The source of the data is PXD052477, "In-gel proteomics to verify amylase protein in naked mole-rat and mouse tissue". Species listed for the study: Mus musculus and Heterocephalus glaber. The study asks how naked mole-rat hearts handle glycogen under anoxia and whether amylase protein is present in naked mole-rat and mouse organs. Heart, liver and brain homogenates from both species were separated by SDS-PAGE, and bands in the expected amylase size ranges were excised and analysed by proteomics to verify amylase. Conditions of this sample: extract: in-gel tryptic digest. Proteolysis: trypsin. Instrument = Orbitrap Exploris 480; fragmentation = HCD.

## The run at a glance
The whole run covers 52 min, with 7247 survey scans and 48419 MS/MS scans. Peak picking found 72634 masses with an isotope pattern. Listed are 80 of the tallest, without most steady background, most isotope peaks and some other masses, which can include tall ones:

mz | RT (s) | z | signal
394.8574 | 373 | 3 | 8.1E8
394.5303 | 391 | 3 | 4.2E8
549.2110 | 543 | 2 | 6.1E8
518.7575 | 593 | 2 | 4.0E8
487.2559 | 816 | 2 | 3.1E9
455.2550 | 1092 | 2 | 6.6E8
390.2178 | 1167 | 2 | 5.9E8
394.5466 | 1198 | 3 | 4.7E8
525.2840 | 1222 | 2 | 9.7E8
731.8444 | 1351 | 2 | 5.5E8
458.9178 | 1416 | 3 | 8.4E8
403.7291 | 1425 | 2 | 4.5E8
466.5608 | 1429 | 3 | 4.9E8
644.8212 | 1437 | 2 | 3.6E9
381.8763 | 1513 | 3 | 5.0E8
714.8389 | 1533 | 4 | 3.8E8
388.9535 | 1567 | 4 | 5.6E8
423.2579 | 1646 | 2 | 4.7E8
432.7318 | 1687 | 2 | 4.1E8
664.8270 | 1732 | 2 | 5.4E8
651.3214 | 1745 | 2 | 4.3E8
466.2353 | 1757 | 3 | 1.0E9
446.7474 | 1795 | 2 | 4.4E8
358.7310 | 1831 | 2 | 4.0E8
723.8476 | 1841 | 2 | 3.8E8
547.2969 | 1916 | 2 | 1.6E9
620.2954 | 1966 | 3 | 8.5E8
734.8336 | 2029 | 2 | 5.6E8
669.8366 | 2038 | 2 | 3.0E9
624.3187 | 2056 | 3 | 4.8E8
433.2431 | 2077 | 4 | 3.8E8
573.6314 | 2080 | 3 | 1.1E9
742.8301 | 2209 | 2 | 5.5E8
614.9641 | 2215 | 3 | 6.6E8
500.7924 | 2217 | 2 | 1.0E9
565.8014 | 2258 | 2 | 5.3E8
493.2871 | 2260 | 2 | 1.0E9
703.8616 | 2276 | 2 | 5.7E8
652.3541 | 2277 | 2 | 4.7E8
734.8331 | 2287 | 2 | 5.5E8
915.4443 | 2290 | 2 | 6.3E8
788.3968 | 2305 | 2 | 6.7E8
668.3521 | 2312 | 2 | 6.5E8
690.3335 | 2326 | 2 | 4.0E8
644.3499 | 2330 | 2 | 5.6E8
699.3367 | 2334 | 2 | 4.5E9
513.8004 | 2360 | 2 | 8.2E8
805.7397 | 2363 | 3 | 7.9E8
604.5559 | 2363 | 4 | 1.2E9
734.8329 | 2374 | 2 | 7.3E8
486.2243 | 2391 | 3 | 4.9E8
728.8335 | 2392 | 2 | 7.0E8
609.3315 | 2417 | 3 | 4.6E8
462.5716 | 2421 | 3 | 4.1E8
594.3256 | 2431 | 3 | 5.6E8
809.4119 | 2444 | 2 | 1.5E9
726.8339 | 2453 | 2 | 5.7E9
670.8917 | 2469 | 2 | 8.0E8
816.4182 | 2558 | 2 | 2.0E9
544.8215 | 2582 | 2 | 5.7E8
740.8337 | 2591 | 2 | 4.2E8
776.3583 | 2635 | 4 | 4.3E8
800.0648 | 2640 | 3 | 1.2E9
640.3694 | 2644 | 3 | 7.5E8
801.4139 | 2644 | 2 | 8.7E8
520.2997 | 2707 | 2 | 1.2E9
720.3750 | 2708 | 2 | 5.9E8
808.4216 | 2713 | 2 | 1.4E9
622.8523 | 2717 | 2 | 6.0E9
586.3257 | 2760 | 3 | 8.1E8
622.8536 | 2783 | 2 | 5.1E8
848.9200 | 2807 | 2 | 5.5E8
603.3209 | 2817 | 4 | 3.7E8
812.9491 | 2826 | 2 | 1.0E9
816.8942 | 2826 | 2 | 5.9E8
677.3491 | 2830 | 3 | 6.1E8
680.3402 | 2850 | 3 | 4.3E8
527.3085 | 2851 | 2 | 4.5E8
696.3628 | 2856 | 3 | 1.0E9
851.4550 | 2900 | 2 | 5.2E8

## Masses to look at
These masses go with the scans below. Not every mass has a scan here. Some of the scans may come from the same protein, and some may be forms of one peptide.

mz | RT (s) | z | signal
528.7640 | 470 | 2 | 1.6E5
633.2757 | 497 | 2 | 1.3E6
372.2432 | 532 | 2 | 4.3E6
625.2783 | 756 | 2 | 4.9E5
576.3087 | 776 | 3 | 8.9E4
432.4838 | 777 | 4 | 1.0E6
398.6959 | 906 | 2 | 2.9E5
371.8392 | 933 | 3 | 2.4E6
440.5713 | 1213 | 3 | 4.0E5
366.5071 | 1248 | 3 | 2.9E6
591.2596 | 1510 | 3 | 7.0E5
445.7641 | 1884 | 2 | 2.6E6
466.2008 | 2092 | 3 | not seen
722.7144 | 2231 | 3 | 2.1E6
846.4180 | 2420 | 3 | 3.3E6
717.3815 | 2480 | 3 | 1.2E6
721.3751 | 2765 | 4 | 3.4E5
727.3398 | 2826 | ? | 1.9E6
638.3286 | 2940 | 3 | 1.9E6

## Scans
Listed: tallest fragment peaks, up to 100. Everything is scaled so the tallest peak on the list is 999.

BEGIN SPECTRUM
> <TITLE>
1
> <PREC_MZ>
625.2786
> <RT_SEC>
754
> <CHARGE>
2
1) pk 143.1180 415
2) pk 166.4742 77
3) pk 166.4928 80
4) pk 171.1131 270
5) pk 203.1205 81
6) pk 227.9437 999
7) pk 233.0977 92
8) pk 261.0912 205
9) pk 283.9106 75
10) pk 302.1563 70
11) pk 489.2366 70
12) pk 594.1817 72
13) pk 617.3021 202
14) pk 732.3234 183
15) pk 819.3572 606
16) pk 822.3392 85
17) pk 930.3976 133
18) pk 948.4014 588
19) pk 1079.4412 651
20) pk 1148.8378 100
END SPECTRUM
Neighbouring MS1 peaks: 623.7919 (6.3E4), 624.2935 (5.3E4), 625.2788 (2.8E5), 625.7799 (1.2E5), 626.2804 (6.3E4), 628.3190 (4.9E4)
Ion assignments:
489.2366,y4
617.3021,y5
732.3234,y6
819.3572,y7
948.4014,y8
1079.4412,y9
171.1131,b2
302.1563,b3
930.3976,y8-H2O
143.1180,a2
261.0912,ME internal
Peptide matches:
#1 AVMESDQEQGR [very high]
Source protein: Secernin-1 isoform X2 (Scrn1, A0AAX6NY20, Heterocephalus glaber)

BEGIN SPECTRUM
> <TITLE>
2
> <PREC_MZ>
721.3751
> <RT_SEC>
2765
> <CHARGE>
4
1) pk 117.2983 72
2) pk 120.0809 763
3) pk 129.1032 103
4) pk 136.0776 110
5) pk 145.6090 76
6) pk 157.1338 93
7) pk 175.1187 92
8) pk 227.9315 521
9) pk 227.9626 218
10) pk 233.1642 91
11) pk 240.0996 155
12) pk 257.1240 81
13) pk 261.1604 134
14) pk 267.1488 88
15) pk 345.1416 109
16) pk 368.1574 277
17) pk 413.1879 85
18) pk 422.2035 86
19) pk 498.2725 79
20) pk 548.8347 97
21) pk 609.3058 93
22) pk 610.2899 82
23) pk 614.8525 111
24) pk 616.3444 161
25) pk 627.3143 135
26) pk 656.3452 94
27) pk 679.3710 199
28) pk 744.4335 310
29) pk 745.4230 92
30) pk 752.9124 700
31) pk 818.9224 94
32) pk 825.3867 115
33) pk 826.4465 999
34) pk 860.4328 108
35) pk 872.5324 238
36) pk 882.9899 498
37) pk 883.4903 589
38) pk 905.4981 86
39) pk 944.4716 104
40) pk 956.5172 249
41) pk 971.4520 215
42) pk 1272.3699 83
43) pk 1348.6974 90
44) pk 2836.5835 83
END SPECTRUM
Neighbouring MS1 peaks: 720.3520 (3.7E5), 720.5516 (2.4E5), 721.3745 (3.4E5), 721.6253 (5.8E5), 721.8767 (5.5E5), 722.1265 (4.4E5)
Ion assignments:
175.1187,y1
616.3444,y5
744.4335,y6
872.5324,y7
614.8525,y10^2
679.3710,y11^2
752.9124,y12^2
826.4465,y13^2
882.9899,y14^2
956.5172,y15^2
257.1240,b2
498.2725,b4
627.3143,b5
971.4520,b8
548.8347,y9-NH3^2
240.0996,b2-NH3
368.1574,b3-NH3
609.3058,b5-H2O
610.2899,b5-NH3
825.3867,b7-H2O
233.1642,FL-CO internal
261.1604,FL internal
345.1416,SEQ internal
120.0809,imm. F
883.4903,y14^2 iso1
Peptide matches:
#1 QQQLESEQFLFFEDQLKKQELAR [very high]
Source protein: AMSH-like protease (Stambpl1, Q76N33, Mus musculus)

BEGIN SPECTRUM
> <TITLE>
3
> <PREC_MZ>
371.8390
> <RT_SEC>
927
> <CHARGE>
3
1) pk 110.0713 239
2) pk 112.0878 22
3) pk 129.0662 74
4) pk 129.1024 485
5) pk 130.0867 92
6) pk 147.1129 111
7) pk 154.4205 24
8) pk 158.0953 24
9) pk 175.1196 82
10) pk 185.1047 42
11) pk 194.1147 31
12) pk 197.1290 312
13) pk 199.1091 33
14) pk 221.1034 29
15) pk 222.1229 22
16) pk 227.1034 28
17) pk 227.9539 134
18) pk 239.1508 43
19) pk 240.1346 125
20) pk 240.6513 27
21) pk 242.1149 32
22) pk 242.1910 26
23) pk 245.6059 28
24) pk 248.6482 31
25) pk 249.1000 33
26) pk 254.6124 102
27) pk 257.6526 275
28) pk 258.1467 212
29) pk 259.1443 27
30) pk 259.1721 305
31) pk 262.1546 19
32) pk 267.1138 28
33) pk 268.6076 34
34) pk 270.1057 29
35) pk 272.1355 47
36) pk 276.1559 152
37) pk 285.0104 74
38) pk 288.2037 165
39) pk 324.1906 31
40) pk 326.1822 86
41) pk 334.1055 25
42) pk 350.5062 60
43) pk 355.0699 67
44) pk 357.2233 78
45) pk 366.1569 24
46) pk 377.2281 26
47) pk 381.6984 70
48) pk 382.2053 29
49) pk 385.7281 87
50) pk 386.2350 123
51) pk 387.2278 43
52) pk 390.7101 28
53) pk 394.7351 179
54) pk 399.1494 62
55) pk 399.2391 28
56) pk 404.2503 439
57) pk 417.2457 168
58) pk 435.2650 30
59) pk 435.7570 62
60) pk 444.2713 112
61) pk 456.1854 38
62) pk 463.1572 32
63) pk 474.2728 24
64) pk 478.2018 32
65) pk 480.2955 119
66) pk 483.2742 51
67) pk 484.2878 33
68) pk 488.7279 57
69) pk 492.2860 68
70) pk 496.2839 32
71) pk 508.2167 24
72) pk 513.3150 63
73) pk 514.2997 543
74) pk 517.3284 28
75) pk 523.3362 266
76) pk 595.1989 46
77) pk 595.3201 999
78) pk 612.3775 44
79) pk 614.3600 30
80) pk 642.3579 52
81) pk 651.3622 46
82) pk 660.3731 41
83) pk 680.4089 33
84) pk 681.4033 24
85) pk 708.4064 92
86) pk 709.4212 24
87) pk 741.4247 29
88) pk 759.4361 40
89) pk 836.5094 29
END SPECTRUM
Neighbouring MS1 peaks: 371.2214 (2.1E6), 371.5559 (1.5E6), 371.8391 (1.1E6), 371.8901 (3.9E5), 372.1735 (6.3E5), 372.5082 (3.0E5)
Ion assignments:
175.1196,y1
288.2037,y2
417.2457,y3
514.2997,y4
257.6526,y4^2
651.3622,y5
326.1822,y5^2
390.7101,y6^2
334.1055,b3
463.1572,b4
158.0953,y1-NH3
399.2391,y3-H2O
496.2839,y4-H2O
248.6482,y4-H2O^2
381.6984,y6-H2O^2
399.1494,b4-CH4SO
350.5062,parent-CH4SO^3
366.1569,parent-NH3^3
110.0713,imm. H
112.0878,imm. R-NH3
Peptide matches:
#1 M[Oxidation]DAEHPELR [very high]
Source protein: Secernin-1 isoform X2 (Scrn1, A0AAX6NY20, Heterocephalus glaber)

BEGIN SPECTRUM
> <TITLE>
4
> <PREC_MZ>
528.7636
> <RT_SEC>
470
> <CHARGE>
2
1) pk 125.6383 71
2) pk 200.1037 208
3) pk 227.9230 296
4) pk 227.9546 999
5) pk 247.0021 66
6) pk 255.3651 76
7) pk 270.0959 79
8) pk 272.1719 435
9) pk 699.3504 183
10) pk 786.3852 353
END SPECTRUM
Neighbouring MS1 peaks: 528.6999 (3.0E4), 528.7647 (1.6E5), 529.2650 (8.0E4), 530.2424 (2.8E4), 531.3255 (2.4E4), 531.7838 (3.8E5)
Ion assignments:
272.1719,y2
699.3504,y8
786.3852,y9
200.1037,b3
Peptide matches:
#1 GAAASGGQGGAPR [high]
Source protein: Tubby protein (Tub, P50586, Mus musculus)

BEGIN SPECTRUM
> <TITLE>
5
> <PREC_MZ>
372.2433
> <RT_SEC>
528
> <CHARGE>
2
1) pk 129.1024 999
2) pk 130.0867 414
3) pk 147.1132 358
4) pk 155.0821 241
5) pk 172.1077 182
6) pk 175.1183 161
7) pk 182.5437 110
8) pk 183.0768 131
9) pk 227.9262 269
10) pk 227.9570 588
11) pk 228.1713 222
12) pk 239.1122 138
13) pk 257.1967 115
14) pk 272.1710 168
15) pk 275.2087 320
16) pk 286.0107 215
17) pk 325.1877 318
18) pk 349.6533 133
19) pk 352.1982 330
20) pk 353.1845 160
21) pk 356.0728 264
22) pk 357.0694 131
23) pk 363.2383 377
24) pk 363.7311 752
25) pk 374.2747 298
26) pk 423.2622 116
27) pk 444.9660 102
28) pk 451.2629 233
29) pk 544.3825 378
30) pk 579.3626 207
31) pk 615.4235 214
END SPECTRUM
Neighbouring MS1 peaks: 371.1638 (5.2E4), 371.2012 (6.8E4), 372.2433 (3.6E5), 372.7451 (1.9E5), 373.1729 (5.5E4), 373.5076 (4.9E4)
Ion assignments: none made
Peptide matches: not identified

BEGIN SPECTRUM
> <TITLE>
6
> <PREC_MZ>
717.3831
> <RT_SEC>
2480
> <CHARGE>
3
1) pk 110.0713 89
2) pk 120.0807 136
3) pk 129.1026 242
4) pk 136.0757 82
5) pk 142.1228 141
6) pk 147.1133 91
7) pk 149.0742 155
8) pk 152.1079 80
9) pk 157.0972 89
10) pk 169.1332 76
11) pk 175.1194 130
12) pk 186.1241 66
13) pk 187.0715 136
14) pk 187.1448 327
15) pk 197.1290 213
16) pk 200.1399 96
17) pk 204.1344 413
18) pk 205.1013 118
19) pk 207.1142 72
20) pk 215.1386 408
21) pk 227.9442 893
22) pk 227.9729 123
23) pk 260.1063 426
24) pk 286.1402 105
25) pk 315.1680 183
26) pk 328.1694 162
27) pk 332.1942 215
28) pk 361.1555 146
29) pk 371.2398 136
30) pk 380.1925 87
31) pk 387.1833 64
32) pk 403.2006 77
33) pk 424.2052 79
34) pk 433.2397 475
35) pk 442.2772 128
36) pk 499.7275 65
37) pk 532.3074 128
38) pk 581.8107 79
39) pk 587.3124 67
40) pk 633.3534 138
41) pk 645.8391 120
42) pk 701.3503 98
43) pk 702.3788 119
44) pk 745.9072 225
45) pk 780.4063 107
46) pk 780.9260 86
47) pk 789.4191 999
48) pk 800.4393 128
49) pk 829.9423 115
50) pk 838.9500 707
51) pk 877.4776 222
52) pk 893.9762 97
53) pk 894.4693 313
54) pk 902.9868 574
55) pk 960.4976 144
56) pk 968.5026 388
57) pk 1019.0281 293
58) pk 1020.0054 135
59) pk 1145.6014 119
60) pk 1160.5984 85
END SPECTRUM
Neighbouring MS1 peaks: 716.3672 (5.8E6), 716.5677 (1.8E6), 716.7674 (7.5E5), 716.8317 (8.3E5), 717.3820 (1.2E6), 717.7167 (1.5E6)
Ion assignments:
147.1133,y1
204.1344,y2
332.1942,y3
433.2397,y4
532.3074,y5
633.3534,y6
877.4776,y8
581.8107,y10^2
645.8391,y11^2
702.3788,y12^2
745.9072,y13^2
789.4191,y14^2
838.9500,y15^2
902.9868,y16^2
968.5026,y17^2
1019.0281,y18^2
215.1386,b2
129.1026,y1-H2O
186.1241,y2-H2O
315.1680,y3-NH3
1145.6014,y10-NH3
780.4063,y14-H2O^2
829.9423,y15-H2O^2
893.9762,y16-H2O^2
894.4693,y16-NH3^2
197.1290,b2-H2O
328.1694,b3-H2O
187.1448,a2
260.1063,MQ internal
361.1555,TMQ internal
120.0807,imm. F
Peptide matches:
#1 LTMQVSSLQREPFTVTQGK [very high]
Source protein: Protein DEK (Dek, Q7TNV0, Mus musculus)

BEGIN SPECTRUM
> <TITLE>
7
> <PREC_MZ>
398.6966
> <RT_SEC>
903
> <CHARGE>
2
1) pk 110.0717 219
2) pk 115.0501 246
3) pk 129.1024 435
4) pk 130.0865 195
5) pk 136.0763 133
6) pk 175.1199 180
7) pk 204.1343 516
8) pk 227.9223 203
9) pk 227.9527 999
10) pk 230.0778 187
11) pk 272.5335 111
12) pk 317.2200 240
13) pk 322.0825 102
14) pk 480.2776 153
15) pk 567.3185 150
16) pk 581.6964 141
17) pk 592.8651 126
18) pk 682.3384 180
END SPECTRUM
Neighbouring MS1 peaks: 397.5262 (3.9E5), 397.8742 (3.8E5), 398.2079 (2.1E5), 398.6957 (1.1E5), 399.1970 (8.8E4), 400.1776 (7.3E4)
Ion assignments:
204.1343,y2
317.2200,y3
480.2776,y4
567.3185,y5
682.3384,y6
115.0501,b2
230.0778,b3
129.1024,y1-H2O
130.0865,y1-NH3
136.0763,imm. Y
Peptide matches:
#1 GGDSYIGK [very high]
Source protein: Tubby protein (Tub, P50586, Mus musculus)

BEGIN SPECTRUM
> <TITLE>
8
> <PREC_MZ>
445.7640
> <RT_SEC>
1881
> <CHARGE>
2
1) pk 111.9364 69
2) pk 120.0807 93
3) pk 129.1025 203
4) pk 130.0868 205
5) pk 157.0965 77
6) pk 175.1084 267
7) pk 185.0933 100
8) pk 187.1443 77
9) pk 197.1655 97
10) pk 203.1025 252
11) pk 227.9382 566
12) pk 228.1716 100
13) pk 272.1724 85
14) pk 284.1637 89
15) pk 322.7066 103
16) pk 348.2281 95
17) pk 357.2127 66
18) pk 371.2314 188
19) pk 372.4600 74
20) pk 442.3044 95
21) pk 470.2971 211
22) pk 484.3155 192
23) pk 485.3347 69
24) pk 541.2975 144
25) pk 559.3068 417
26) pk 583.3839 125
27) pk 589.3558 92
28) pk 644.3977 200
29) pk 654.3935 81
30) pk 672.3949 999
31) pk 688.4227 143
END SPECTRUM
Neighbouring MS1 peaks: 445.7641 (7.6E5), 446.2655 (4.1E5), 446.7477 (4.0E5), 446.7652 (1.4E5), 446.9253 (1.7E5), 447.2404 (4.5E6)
Ion assignments:
589.3558,y5
688.4227,y6
203.1025,b2
559.3068,b5
672.3949,b6
185.0933,b2-H2O
284.1637,b3-H2O
541.2975,b5-H2O
175.1084,a2
644.3977,a6
228.1716,VK internal
357.2127,VKE internal
371.2314,KEL internal
470.2971,VKEL internal
484.3155,KELI internal
Peptide matches:
#1 TTVKELIS [very high]
Source protein: Protein DEK (Dek, Q7TNV0, Mus musculus)

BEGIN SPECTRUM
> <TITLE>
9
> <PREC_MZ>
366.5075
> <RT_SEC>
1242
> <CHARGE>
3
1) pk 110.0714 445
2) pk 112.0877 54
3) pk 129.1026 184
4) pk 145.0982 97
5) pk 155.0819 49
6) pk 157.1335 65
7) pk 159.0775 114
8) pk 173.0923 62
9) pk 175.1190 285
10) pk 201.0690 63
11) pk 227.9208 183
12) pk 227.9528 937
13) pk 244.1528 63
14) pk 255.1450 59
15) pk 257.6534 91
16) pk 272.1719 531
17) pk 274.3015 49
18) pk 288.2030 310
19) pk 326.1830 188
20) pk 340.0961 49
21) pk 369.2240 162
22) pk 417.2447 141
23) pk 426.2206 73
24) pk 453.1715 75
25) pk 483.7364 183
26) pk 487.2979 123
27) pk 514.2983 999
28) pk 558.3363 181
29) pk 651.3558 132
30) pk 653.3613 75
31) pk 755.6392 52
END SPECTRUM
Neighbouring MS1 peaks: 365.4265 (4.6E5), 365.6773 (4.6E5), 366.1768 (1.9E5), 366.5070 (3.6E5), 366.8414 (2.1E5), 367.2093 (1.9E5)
Against scan 3, the neutral mass is about 15.99 Da lighter. The peaks in common include that scan's y1, y2, y3, y4, y4^2, y5 and y5^2.
Ion assignments:
175.1190,y1
288.2030,y2
417.2447,y3
514.2983,y4
257.6534,y4^2
651.3558,y5
326.1830,y5^2
426.2206,y7^2
483.7364,y8^2
453.1715,DAEH internal
110.0714,imm. H
112.0877,imm. R-NH3
Peptide matches:
#1 MDAEHPELR [very high]
Source protein: Secernin-1 isoform X2 (Scrn1, A0AAX6NY20, Heterocephalus glaber)

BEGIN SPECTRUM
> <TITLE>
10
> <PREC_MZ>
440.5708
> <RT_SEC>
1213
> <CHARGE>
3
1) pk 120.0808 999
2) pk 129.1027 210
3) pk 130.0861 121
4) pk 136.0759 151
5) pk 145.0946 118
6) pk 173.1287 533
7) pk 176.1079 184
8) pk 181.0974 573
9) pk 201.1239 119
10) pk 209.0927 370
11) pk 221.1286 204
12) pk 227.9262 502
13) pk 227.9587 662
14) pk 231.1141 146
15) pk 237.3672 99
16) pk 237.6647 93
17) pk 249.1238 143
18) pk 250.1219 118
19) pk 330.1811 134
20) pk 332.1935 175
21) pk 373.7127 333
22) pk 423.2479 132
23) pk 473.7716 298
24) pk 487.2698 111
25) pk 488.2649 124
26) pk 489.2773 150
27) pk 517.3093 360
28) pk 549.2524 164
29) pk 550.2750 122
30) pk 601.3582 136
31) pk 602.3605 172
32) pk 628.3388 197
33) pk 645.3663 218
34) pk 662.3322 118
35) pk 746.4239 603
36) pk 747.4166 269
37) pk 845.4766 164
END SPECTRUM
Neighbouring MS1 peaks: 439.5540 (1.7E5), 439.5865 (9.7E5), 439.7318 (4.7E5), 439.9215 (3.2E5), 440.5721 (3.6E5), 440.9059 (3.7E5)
Ion assignments:
332.1935,y3
517.3093,y5
645.3663,y6
746.4239,y7
373.7127,y7^2
845.4766,y8
423.2479,y8^2
473.7716,y9^2
129.1027,y1-H2O
130.0861,y1-NH3
628.3388,y6-NH3
209.0927,b2-H2O
173.1287,TV-CO internal
201.1239,TV internal
221.1286,FT-CO internal
231.1141,FT-H2O internal
249.1238,FT internal
120.0808,imm. F
Peptide matches:
#1 EPFTVTQGKGQK [very high]
Source protein: Protein DEK (Dek, Q7TNV0, Mus musculus)

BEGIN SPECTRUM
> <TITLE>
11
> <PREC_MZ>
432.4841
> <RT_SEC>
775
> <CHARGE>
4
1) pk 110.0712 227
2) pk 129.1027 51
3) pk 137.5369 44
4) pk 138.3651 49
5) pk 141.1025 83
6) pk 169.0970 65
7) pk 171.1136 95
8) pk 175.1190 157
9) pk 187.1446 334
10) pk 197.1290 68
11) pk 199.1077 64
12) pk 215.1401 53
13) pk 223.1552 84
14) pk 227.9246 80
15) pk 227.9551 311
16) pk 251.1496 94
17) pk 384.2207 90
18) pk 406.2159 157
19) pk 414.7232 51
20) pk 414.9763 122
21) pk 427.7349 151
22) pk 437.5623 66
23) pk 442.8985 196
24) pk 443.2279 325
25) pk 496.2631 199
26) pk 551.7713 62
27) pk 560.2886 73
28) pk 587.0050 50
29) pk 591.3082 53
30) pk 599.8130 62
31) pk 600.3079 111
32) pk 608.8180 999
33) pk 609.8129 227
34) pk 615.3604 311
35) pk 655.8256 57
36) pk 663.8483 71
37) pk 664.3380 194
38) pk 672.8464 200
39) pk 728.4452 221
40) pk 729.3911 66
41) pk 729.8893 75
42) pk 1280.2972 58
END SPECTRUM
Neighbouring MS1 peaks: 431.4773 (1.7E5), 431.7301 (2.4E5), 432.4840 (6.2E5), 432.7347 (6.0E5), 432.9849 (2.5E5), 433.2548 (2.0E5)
Ion assignments:
175.1190,y1
384.2207,y6^2
427.7349,y7^2
496.2631,y8^2
560.2886,y9^2
608.8180,y10^2
406.2159,y10^3
672.8464,y11^2
729.3911,y12^2
414.7232,y14^4
169.0970,b2
551.7713,y9-NH3^2
599.8130,y10-H2O^2
600.3079,y10-NH3^2
663.8483,y11-H2O^2
664.3380,y11-NH3^2
591.3082,b6-NH3
141.1025,a2
171.1136,AV internal
187.1446,TI-CO internal
197.1290,TI-H2O internal
199.1077,PT internal
215.1401,TI internal
110.0712,imm. H
729.8893,y12^2 iso1
Peptide matches:
#1 APTIQPQHSHEAVRR [very high]
Source protein: Protein FAM131B (Fam131b, Q3TY60, Mus musculus)

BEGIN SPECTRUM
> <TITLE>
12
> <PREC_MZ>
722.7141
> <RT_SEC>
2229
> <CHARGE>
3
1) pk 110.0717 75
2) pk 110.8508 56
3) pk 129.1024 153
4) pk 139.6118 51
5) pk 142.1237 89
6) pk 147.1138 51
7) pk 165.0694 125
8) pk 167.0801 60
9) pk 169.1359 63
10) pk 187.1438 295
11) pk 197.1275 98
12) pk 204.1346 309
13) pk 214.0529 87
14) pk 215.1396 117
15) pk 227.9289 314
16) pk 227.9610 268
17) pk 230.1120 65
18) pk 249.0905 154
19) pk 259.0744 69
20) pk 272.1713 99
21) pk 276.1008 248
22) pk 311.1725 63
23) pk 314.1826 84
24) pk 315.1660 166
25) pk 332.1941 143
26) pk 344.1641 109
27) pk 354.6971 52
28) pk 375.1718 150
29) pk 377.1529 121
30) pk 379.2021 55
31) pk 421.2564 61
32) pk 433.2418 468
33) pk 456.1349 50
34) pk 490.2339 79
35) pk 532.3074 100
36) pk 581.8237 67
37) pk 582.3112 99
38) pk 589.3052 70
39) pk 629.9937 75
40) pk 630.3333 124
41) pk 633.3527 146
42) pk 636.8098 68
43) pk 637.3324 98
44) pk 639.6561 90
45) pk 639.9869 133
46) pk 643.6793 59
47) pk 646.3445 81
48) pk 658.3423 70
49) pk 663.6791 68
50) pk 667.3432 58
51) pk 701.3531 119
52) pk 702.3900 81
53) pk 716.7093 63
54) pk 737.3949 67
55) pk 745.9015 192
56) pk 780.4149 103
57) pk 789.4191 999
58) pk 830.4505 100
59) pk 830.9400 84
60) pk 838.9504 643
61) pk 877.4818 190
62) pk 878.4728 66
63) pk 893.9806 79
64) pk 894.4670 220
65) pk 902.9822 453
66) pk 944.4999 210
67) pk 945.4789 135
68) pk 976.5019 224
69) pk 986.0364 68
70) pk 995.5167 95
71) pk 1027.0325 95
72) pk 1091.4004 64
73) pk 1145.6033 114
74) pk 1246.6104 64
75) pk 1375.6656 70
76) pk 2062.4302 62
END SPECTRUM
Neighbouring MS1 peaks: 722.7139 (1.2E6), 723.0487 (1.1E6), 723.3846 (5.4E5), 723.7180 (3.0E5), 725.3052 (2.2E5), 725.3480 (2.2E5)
Compared with scan 6, this peptide measures about 15.99 Da heavier. Recurring here: scan 6's y6, y8, y10^2, y12^2, y13^2, y14^2, y15^2 and y16^2. Moved by the same mass, divided by the ion's charge: that scan's y17^2 to 976.5019, y18^2 to 1027.0325.
Ion assignments:
147.1138,y1
204.1346,y2
332.1941,y3
433.2418,y4
532.3074,y5
633.3527,y6
780.4149,y7
877.4818,y8
581.8237,y10^2
702.3900,y12^2
745.9015,y13^2
789.4191,y14^2
838.9504,y15^2
902.9822,y16^2
976.5019,y17^2
1027.0325,y18^2
215.1396,b2
490.2339,b4
589.3052,b5
129.1024,y1-H2O
314.1826,y3-H2O
315.1660,y3-NH3
1145.6033,y10-NH3
637.3324,y11-NH3^2
737.3949,y13-NH3^2
830.4505,y15-NH3^2
893.9806,y16-H2O^2
894.4670,y16-NH3^2
944.4999,y17-CH4SO^2
197.1275,b2-H2O
344.1641,b3-H2O
636.8098,b11-NH3^2
187.1438,a2
716.7093,parent-H2O^3
230.1120,TQ internal
249.0905,TM[Oxidation] internal
276.1008,M[Oxidation]Q internal
375.1718,M[Oxidation]QV internal
377.1529,TM[Oxidation]Q internal
Peptide matches:
#1 LTM[Oxidation]QVSSLQREPFTVTQGK [very high]
Source protein: Protein DEK (Dek, Q7TNV0, Mus musculus)

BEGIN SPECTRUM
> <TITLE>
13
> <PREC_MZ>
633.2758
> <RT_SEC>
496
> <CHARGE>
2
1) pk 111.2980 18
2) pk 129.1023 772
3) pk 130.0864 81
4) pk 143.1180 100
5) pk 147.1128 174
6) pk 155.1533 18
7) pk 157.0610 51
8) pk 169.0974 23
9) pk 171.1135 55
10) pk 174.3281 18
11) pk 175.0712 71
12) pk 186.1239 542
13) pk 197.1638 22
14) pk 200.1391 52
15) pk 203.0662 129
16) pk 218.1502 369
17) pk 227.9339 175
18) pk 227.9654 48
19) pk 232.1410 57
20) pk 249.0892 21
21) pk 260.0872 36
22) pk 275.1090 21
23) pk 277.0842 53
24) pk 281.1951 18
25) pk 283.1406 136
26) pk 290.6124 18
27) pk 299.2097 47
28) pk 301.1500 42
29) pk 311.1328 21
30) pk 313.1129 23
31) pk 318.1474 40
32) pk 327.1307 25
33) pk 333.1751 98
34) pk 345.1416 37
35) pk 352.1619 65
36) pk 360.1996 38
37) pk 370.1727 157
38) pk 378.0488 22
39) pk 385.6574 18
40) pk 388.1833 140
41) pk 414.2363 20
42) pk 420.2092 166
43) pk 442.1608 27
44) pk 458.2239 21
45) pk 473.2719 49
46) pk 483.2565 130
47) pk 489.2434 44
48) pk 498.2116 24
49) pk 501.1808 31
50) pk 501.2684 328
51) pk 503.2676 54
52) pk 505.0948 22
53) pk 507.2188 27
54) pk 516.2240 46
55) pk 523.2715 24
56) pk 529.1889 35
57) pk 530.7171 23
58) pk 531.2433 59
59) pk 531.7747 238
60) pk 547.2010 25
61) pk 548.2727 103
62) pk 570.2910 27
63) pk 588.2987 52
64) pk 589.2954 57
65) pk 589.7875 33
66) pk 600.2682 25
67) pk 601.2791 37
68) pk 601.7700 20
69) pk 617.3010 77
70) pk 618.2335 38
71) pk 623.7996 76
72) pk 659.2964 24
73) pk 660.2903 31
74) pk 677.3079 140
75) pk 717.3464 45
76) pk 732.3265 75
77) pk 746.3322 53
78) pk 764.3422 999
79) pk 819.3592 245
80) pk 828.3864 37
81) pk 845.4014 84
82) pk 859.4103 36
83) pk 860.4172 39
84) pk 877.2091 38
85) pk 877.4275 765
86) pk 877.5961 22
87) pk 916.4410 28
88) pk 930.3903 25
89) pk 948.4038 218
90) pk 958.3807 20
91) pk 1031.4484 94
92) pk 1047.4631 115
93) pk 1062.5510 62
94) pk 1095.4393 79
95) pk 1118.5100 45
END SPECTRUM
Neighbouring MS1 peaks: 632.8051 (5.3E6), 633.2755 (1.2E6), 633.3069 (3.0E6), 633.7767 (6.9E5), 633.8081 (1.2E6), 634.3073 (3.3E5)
Against scan 1, the neutral mass is about 15.99 Da heavier. Recurring here: that scan's b2, y4, y5, y6, y7 and y8. Moved by the same mass: that scan's b3 to 318.1474, y9 to 1095.4393.
Ion assignments:
232.1410,y2
360.1996,y3
489.2434,y4
617.3010,y5
732.3265,y6
819.3592,y7
948.4038,y8
1095.4393,y9
171.1135,b2
318.1474,b3
930.3903,y8-H2O
143.1180,a2
601.2791,parent-CH4SO^2
Peptide matches:
#1 AVM[Oxidation]ESDQEQGR [high]
Source protein: Secernin-1 isoform X2 (Scrn1, A0AAX6NY20, Heterocephalus glaber)
Likely also present: SDGKISEQSDAK [z=2] - y1 147.1128, b2 203.0662, y2 218.1502, b3 260.0872, y3 333.1751, b4 388.1833, y4 420.2092, b5 501.2684, y5 548.2727, b6 588.2987, y6 677.3079, b7 717.3464, y7 764.3422, b8 845.4014, y8 877.4275, b10 1047.4631, y10 1062.5510

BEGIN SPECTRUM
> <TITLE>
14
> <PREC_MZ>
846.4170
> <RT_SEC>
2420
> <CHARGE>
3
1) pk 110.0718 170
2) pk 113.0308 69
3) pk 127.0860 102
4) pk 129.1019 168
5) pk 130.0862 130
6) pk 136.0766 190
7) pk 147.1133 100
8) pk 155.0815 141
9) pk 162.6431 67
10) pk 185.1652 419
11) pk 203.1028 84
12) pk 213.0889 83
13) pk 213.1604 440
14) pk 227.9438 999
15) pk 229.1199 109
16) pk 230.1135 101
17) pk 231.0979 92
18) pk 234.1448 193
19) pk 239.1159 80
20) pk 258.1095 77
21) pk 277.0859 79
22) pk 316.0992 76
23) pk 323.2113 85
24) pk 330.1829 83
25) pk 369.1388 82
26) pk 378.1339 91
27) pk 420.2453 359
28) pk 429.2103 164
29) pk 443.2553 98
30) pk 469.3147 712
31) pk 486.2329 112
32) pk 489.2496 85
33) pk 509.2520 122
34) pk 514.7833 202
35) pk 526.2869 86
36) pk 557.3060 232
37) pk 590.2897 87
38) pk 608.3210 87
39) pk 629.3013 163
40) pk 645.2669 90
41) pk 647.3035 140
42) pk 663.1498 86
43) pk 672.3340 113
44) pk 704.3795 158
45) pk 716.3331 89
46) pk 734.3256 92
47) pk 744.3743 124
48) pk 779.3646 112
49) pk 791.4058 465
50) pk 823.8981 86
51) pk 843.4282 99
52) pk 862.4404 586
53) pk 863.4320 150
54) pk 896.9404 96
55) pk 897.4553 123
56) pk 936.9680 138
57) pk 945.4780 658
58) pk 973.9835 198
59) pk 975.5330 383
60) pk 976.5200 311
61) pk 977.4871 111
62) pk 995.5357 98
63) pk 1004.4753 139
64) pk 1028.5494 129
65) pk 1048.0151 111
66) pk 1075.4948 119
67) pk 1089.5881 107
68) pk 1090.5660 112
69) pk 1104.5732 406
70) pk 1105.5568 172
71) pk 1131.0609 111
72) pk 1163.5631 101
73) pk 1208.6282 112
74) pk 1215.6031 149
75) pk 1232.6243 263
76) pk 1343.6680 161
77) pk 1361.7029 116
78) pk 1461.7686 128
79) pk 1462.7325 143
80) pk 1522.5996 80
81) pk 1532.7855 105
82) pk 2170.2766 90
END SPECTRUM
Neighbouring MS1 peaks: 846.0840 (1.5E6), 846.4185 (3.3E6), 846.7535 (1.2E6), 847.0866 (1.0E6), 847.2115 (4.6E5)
Ion assignments:
147.1133,y1
234.1448,y2
420.2453,y4
557.3060,y5
704.3795,y6
791.4058,y7
862.4404,y8
975.5330,y9
1104.5732,y10
1232.6243,y11
1532.7855,y14
896.9404,y16^2
945.4780,y17^2
973.9835,y18^2
213.1604,b2
443.2553,b4
590.2897,b5
647.3035,b6
744.3743,b7
1004.4753,b9
1075.4948,b10
129.1019,y1-H2O
130.0862,y1-NH3
1215.6031,y11-NH3
1343.6680,y12-NH3
672.3340,y12-NH3^2
936.9680,y17-NH3^2
526.2869,b5-CH4SO
629.3013,b6-H2O
185.1652,a2
127.0860,GP-CO internal
155.0815,GP internal
203.1028,TE-CO internal
213.0889,TE-H2O internal
230.1135,TQ internal
231.0979,TE internal
258.1095,QE internal
277.0859,EM[Oxidation] internal
378.1339,TEM[Oxidation] internal
429.2103,ATQQ internal
110.0718,imm. H
136.0766,imm. Y
Peptide matches:
#1 VLTEM[Oxidation]GPPYATQQELASFHSVSK with an M+1 precursor [very high]
Source protein: Alanine aminotransferase 1 (Gpt, Q8QZR5, Mus musculus)

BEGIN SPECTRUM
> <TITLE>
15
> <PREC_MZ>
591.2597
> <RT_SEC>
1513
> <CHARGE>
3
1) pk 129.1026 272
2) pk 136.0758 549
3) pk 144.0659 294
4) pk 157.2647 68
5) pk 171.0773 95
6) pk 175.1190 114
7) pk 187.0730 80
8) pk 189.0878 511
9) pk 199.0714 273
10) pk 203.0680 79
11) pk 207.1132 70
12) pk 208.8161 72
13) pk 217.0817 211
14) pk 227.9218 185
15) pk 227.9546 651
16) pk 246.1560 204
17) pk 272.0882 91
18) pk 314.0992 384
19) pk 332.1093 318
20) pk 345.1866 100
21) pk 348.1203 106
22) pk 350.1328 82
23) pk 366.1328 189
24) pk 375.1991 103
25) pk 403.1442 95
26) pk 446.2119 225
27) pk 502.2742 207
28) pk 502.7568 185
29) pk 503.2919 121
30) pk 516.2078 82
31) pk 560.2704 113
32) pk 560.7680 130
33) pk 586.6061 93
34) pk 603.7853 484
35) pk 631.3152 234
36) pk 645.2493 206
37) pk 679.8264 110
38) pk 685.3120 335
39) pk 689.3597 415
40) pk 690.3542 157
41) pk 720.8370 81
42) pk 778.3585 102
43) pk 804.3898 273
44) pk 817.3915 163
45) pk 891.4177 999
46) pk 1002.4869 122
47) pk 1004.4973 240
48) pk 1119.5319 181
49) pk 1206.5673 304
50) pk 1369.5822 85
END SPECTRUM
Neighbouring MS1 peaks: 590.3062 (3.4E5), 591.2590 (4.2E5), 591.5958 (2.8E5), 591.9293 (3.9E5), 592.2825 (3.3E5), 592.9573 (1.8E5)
Ion assignments:
175.1190,y1
246.1560,y2
375.1991,y3
503.2919,y4
689.3597,y6
345.1866,y6^2
804.3898,y7
891.4177,y8
446.2119,y8^2
1004.4973,y9
502.7568,y9^2
1119.5319,y10
560.2704,y10^2
1206.5673,y11
603.7853,y11^2
685.3120,y12^2
720.8370,y13^2
778.3585,y14^2
217.0817,b2
332.1093,b3
403.1442,b4
199.0714,b2-H2O
314.0992,b3-H2O
189.0878,a2
187.0730,DA internal
203.0680,SD internal
348.1203,YSD-H2O internal
350.1328,DAY internal
366.1328,YSD internal
136.0758,imm. Y
560.7680,y10^2 iso1
Peptide matches:
#1 DTDAYSDLSDGEKEAR [very high]
Source protein: Protein FAM131B (Fam131b, Q3TY60, Mus musculus)

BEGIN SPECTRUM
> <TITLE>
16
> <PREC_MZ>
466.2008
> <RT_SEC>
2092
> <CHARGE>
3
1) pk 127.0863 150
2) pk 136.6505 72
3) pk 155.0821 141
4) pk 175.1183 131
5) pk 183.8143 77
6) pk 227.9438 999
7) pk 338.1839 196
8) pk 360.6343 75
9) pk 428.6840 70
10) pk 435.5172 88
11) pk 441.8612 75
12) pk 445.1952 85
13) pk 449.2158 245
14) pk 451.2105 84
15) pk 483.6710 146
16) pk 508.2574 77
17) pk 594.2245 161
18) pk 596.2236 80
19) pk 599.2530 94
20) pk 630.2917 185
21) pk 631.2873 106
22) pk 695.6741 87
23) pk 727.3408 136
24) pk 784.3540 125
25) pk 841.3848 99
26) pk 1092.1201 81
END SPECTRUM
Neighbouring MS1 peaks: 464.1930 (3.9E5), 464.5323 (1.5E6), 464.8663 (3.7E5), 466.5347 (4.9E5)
Ion assignments: none made
Peptide matches: not identified

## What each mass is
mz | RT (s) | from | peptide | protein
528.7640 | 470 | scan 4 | GAAASGGQGGAPR | Tub
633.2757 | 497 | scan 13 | AVM[Oxidation]ESDQEQGR | Scrn1
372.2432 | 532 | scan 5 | no label | -
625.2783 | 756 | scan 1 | AVMESDQEQGR | Scrn1
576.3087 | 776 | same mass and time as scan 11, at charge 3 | APTIQPQHSHEAVRR | Fam131b
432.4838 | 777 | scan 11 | APTIQPQHSHEAVRR | Fam131b
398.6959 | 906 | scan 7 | GGDSYIGK | Tub
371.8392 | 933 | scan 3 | M[Oxidation]DAEHPELR | Scrn1
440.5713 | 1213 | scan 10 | EPFTVTQGKGQK | Dek
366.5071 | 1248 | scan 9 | MDAEHPELR | Scrn1
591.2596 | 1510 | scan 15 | DTDAYSDLSDGEKEAR | Fam131b
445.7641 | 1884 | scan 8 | TTVKELIS | Dek
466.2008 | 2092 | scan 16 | no label | -
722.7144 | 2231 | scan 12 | LTM[Oxidation]QVSSLQREPFTVTQGK | Dek
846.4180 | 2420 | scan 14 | VLTEM[Oxidation]GPPYATQQELASFHSVSK with an M+1 precursor | Gpt
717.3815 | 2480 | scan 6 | LTMQVSSLQREPFTVTQGK | Dek
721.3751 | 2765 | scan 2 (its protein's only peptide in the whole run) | QQQLESEQFLFFEDQLKKQELAR | Stambpl1 (rests on one peptide)
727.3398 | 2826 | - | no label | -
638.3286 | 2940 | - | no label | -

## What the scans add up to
- Scans 1, 3, 9 and 13: 2 peptides of Secernin-1 isoform X2 (Scrn1, A0AAX6NY20, Heterocephalus glaber). These scans cover residues 197-205 and 356-366 of its 414 residues.
- Scans 4 and 7: 2 peptides of Tubby protein (Tub, P50586, Mus musculus). These scans cover residues 112-124 and 323-330 of its 505 residues.
- Scans 6, 8, 10 and 12: 3 peptides of Protein DEK (Dek, Q7TNV0, Mus musculus). These scans cover residues 70-91 and 373-380 of its 380 residues.
- Scans 11 and 15: 2 peptides of Protein FAM131B (Fam131b, Q3TY60, Mus musculus). These scans cover residues 94-124 of its 332 residues.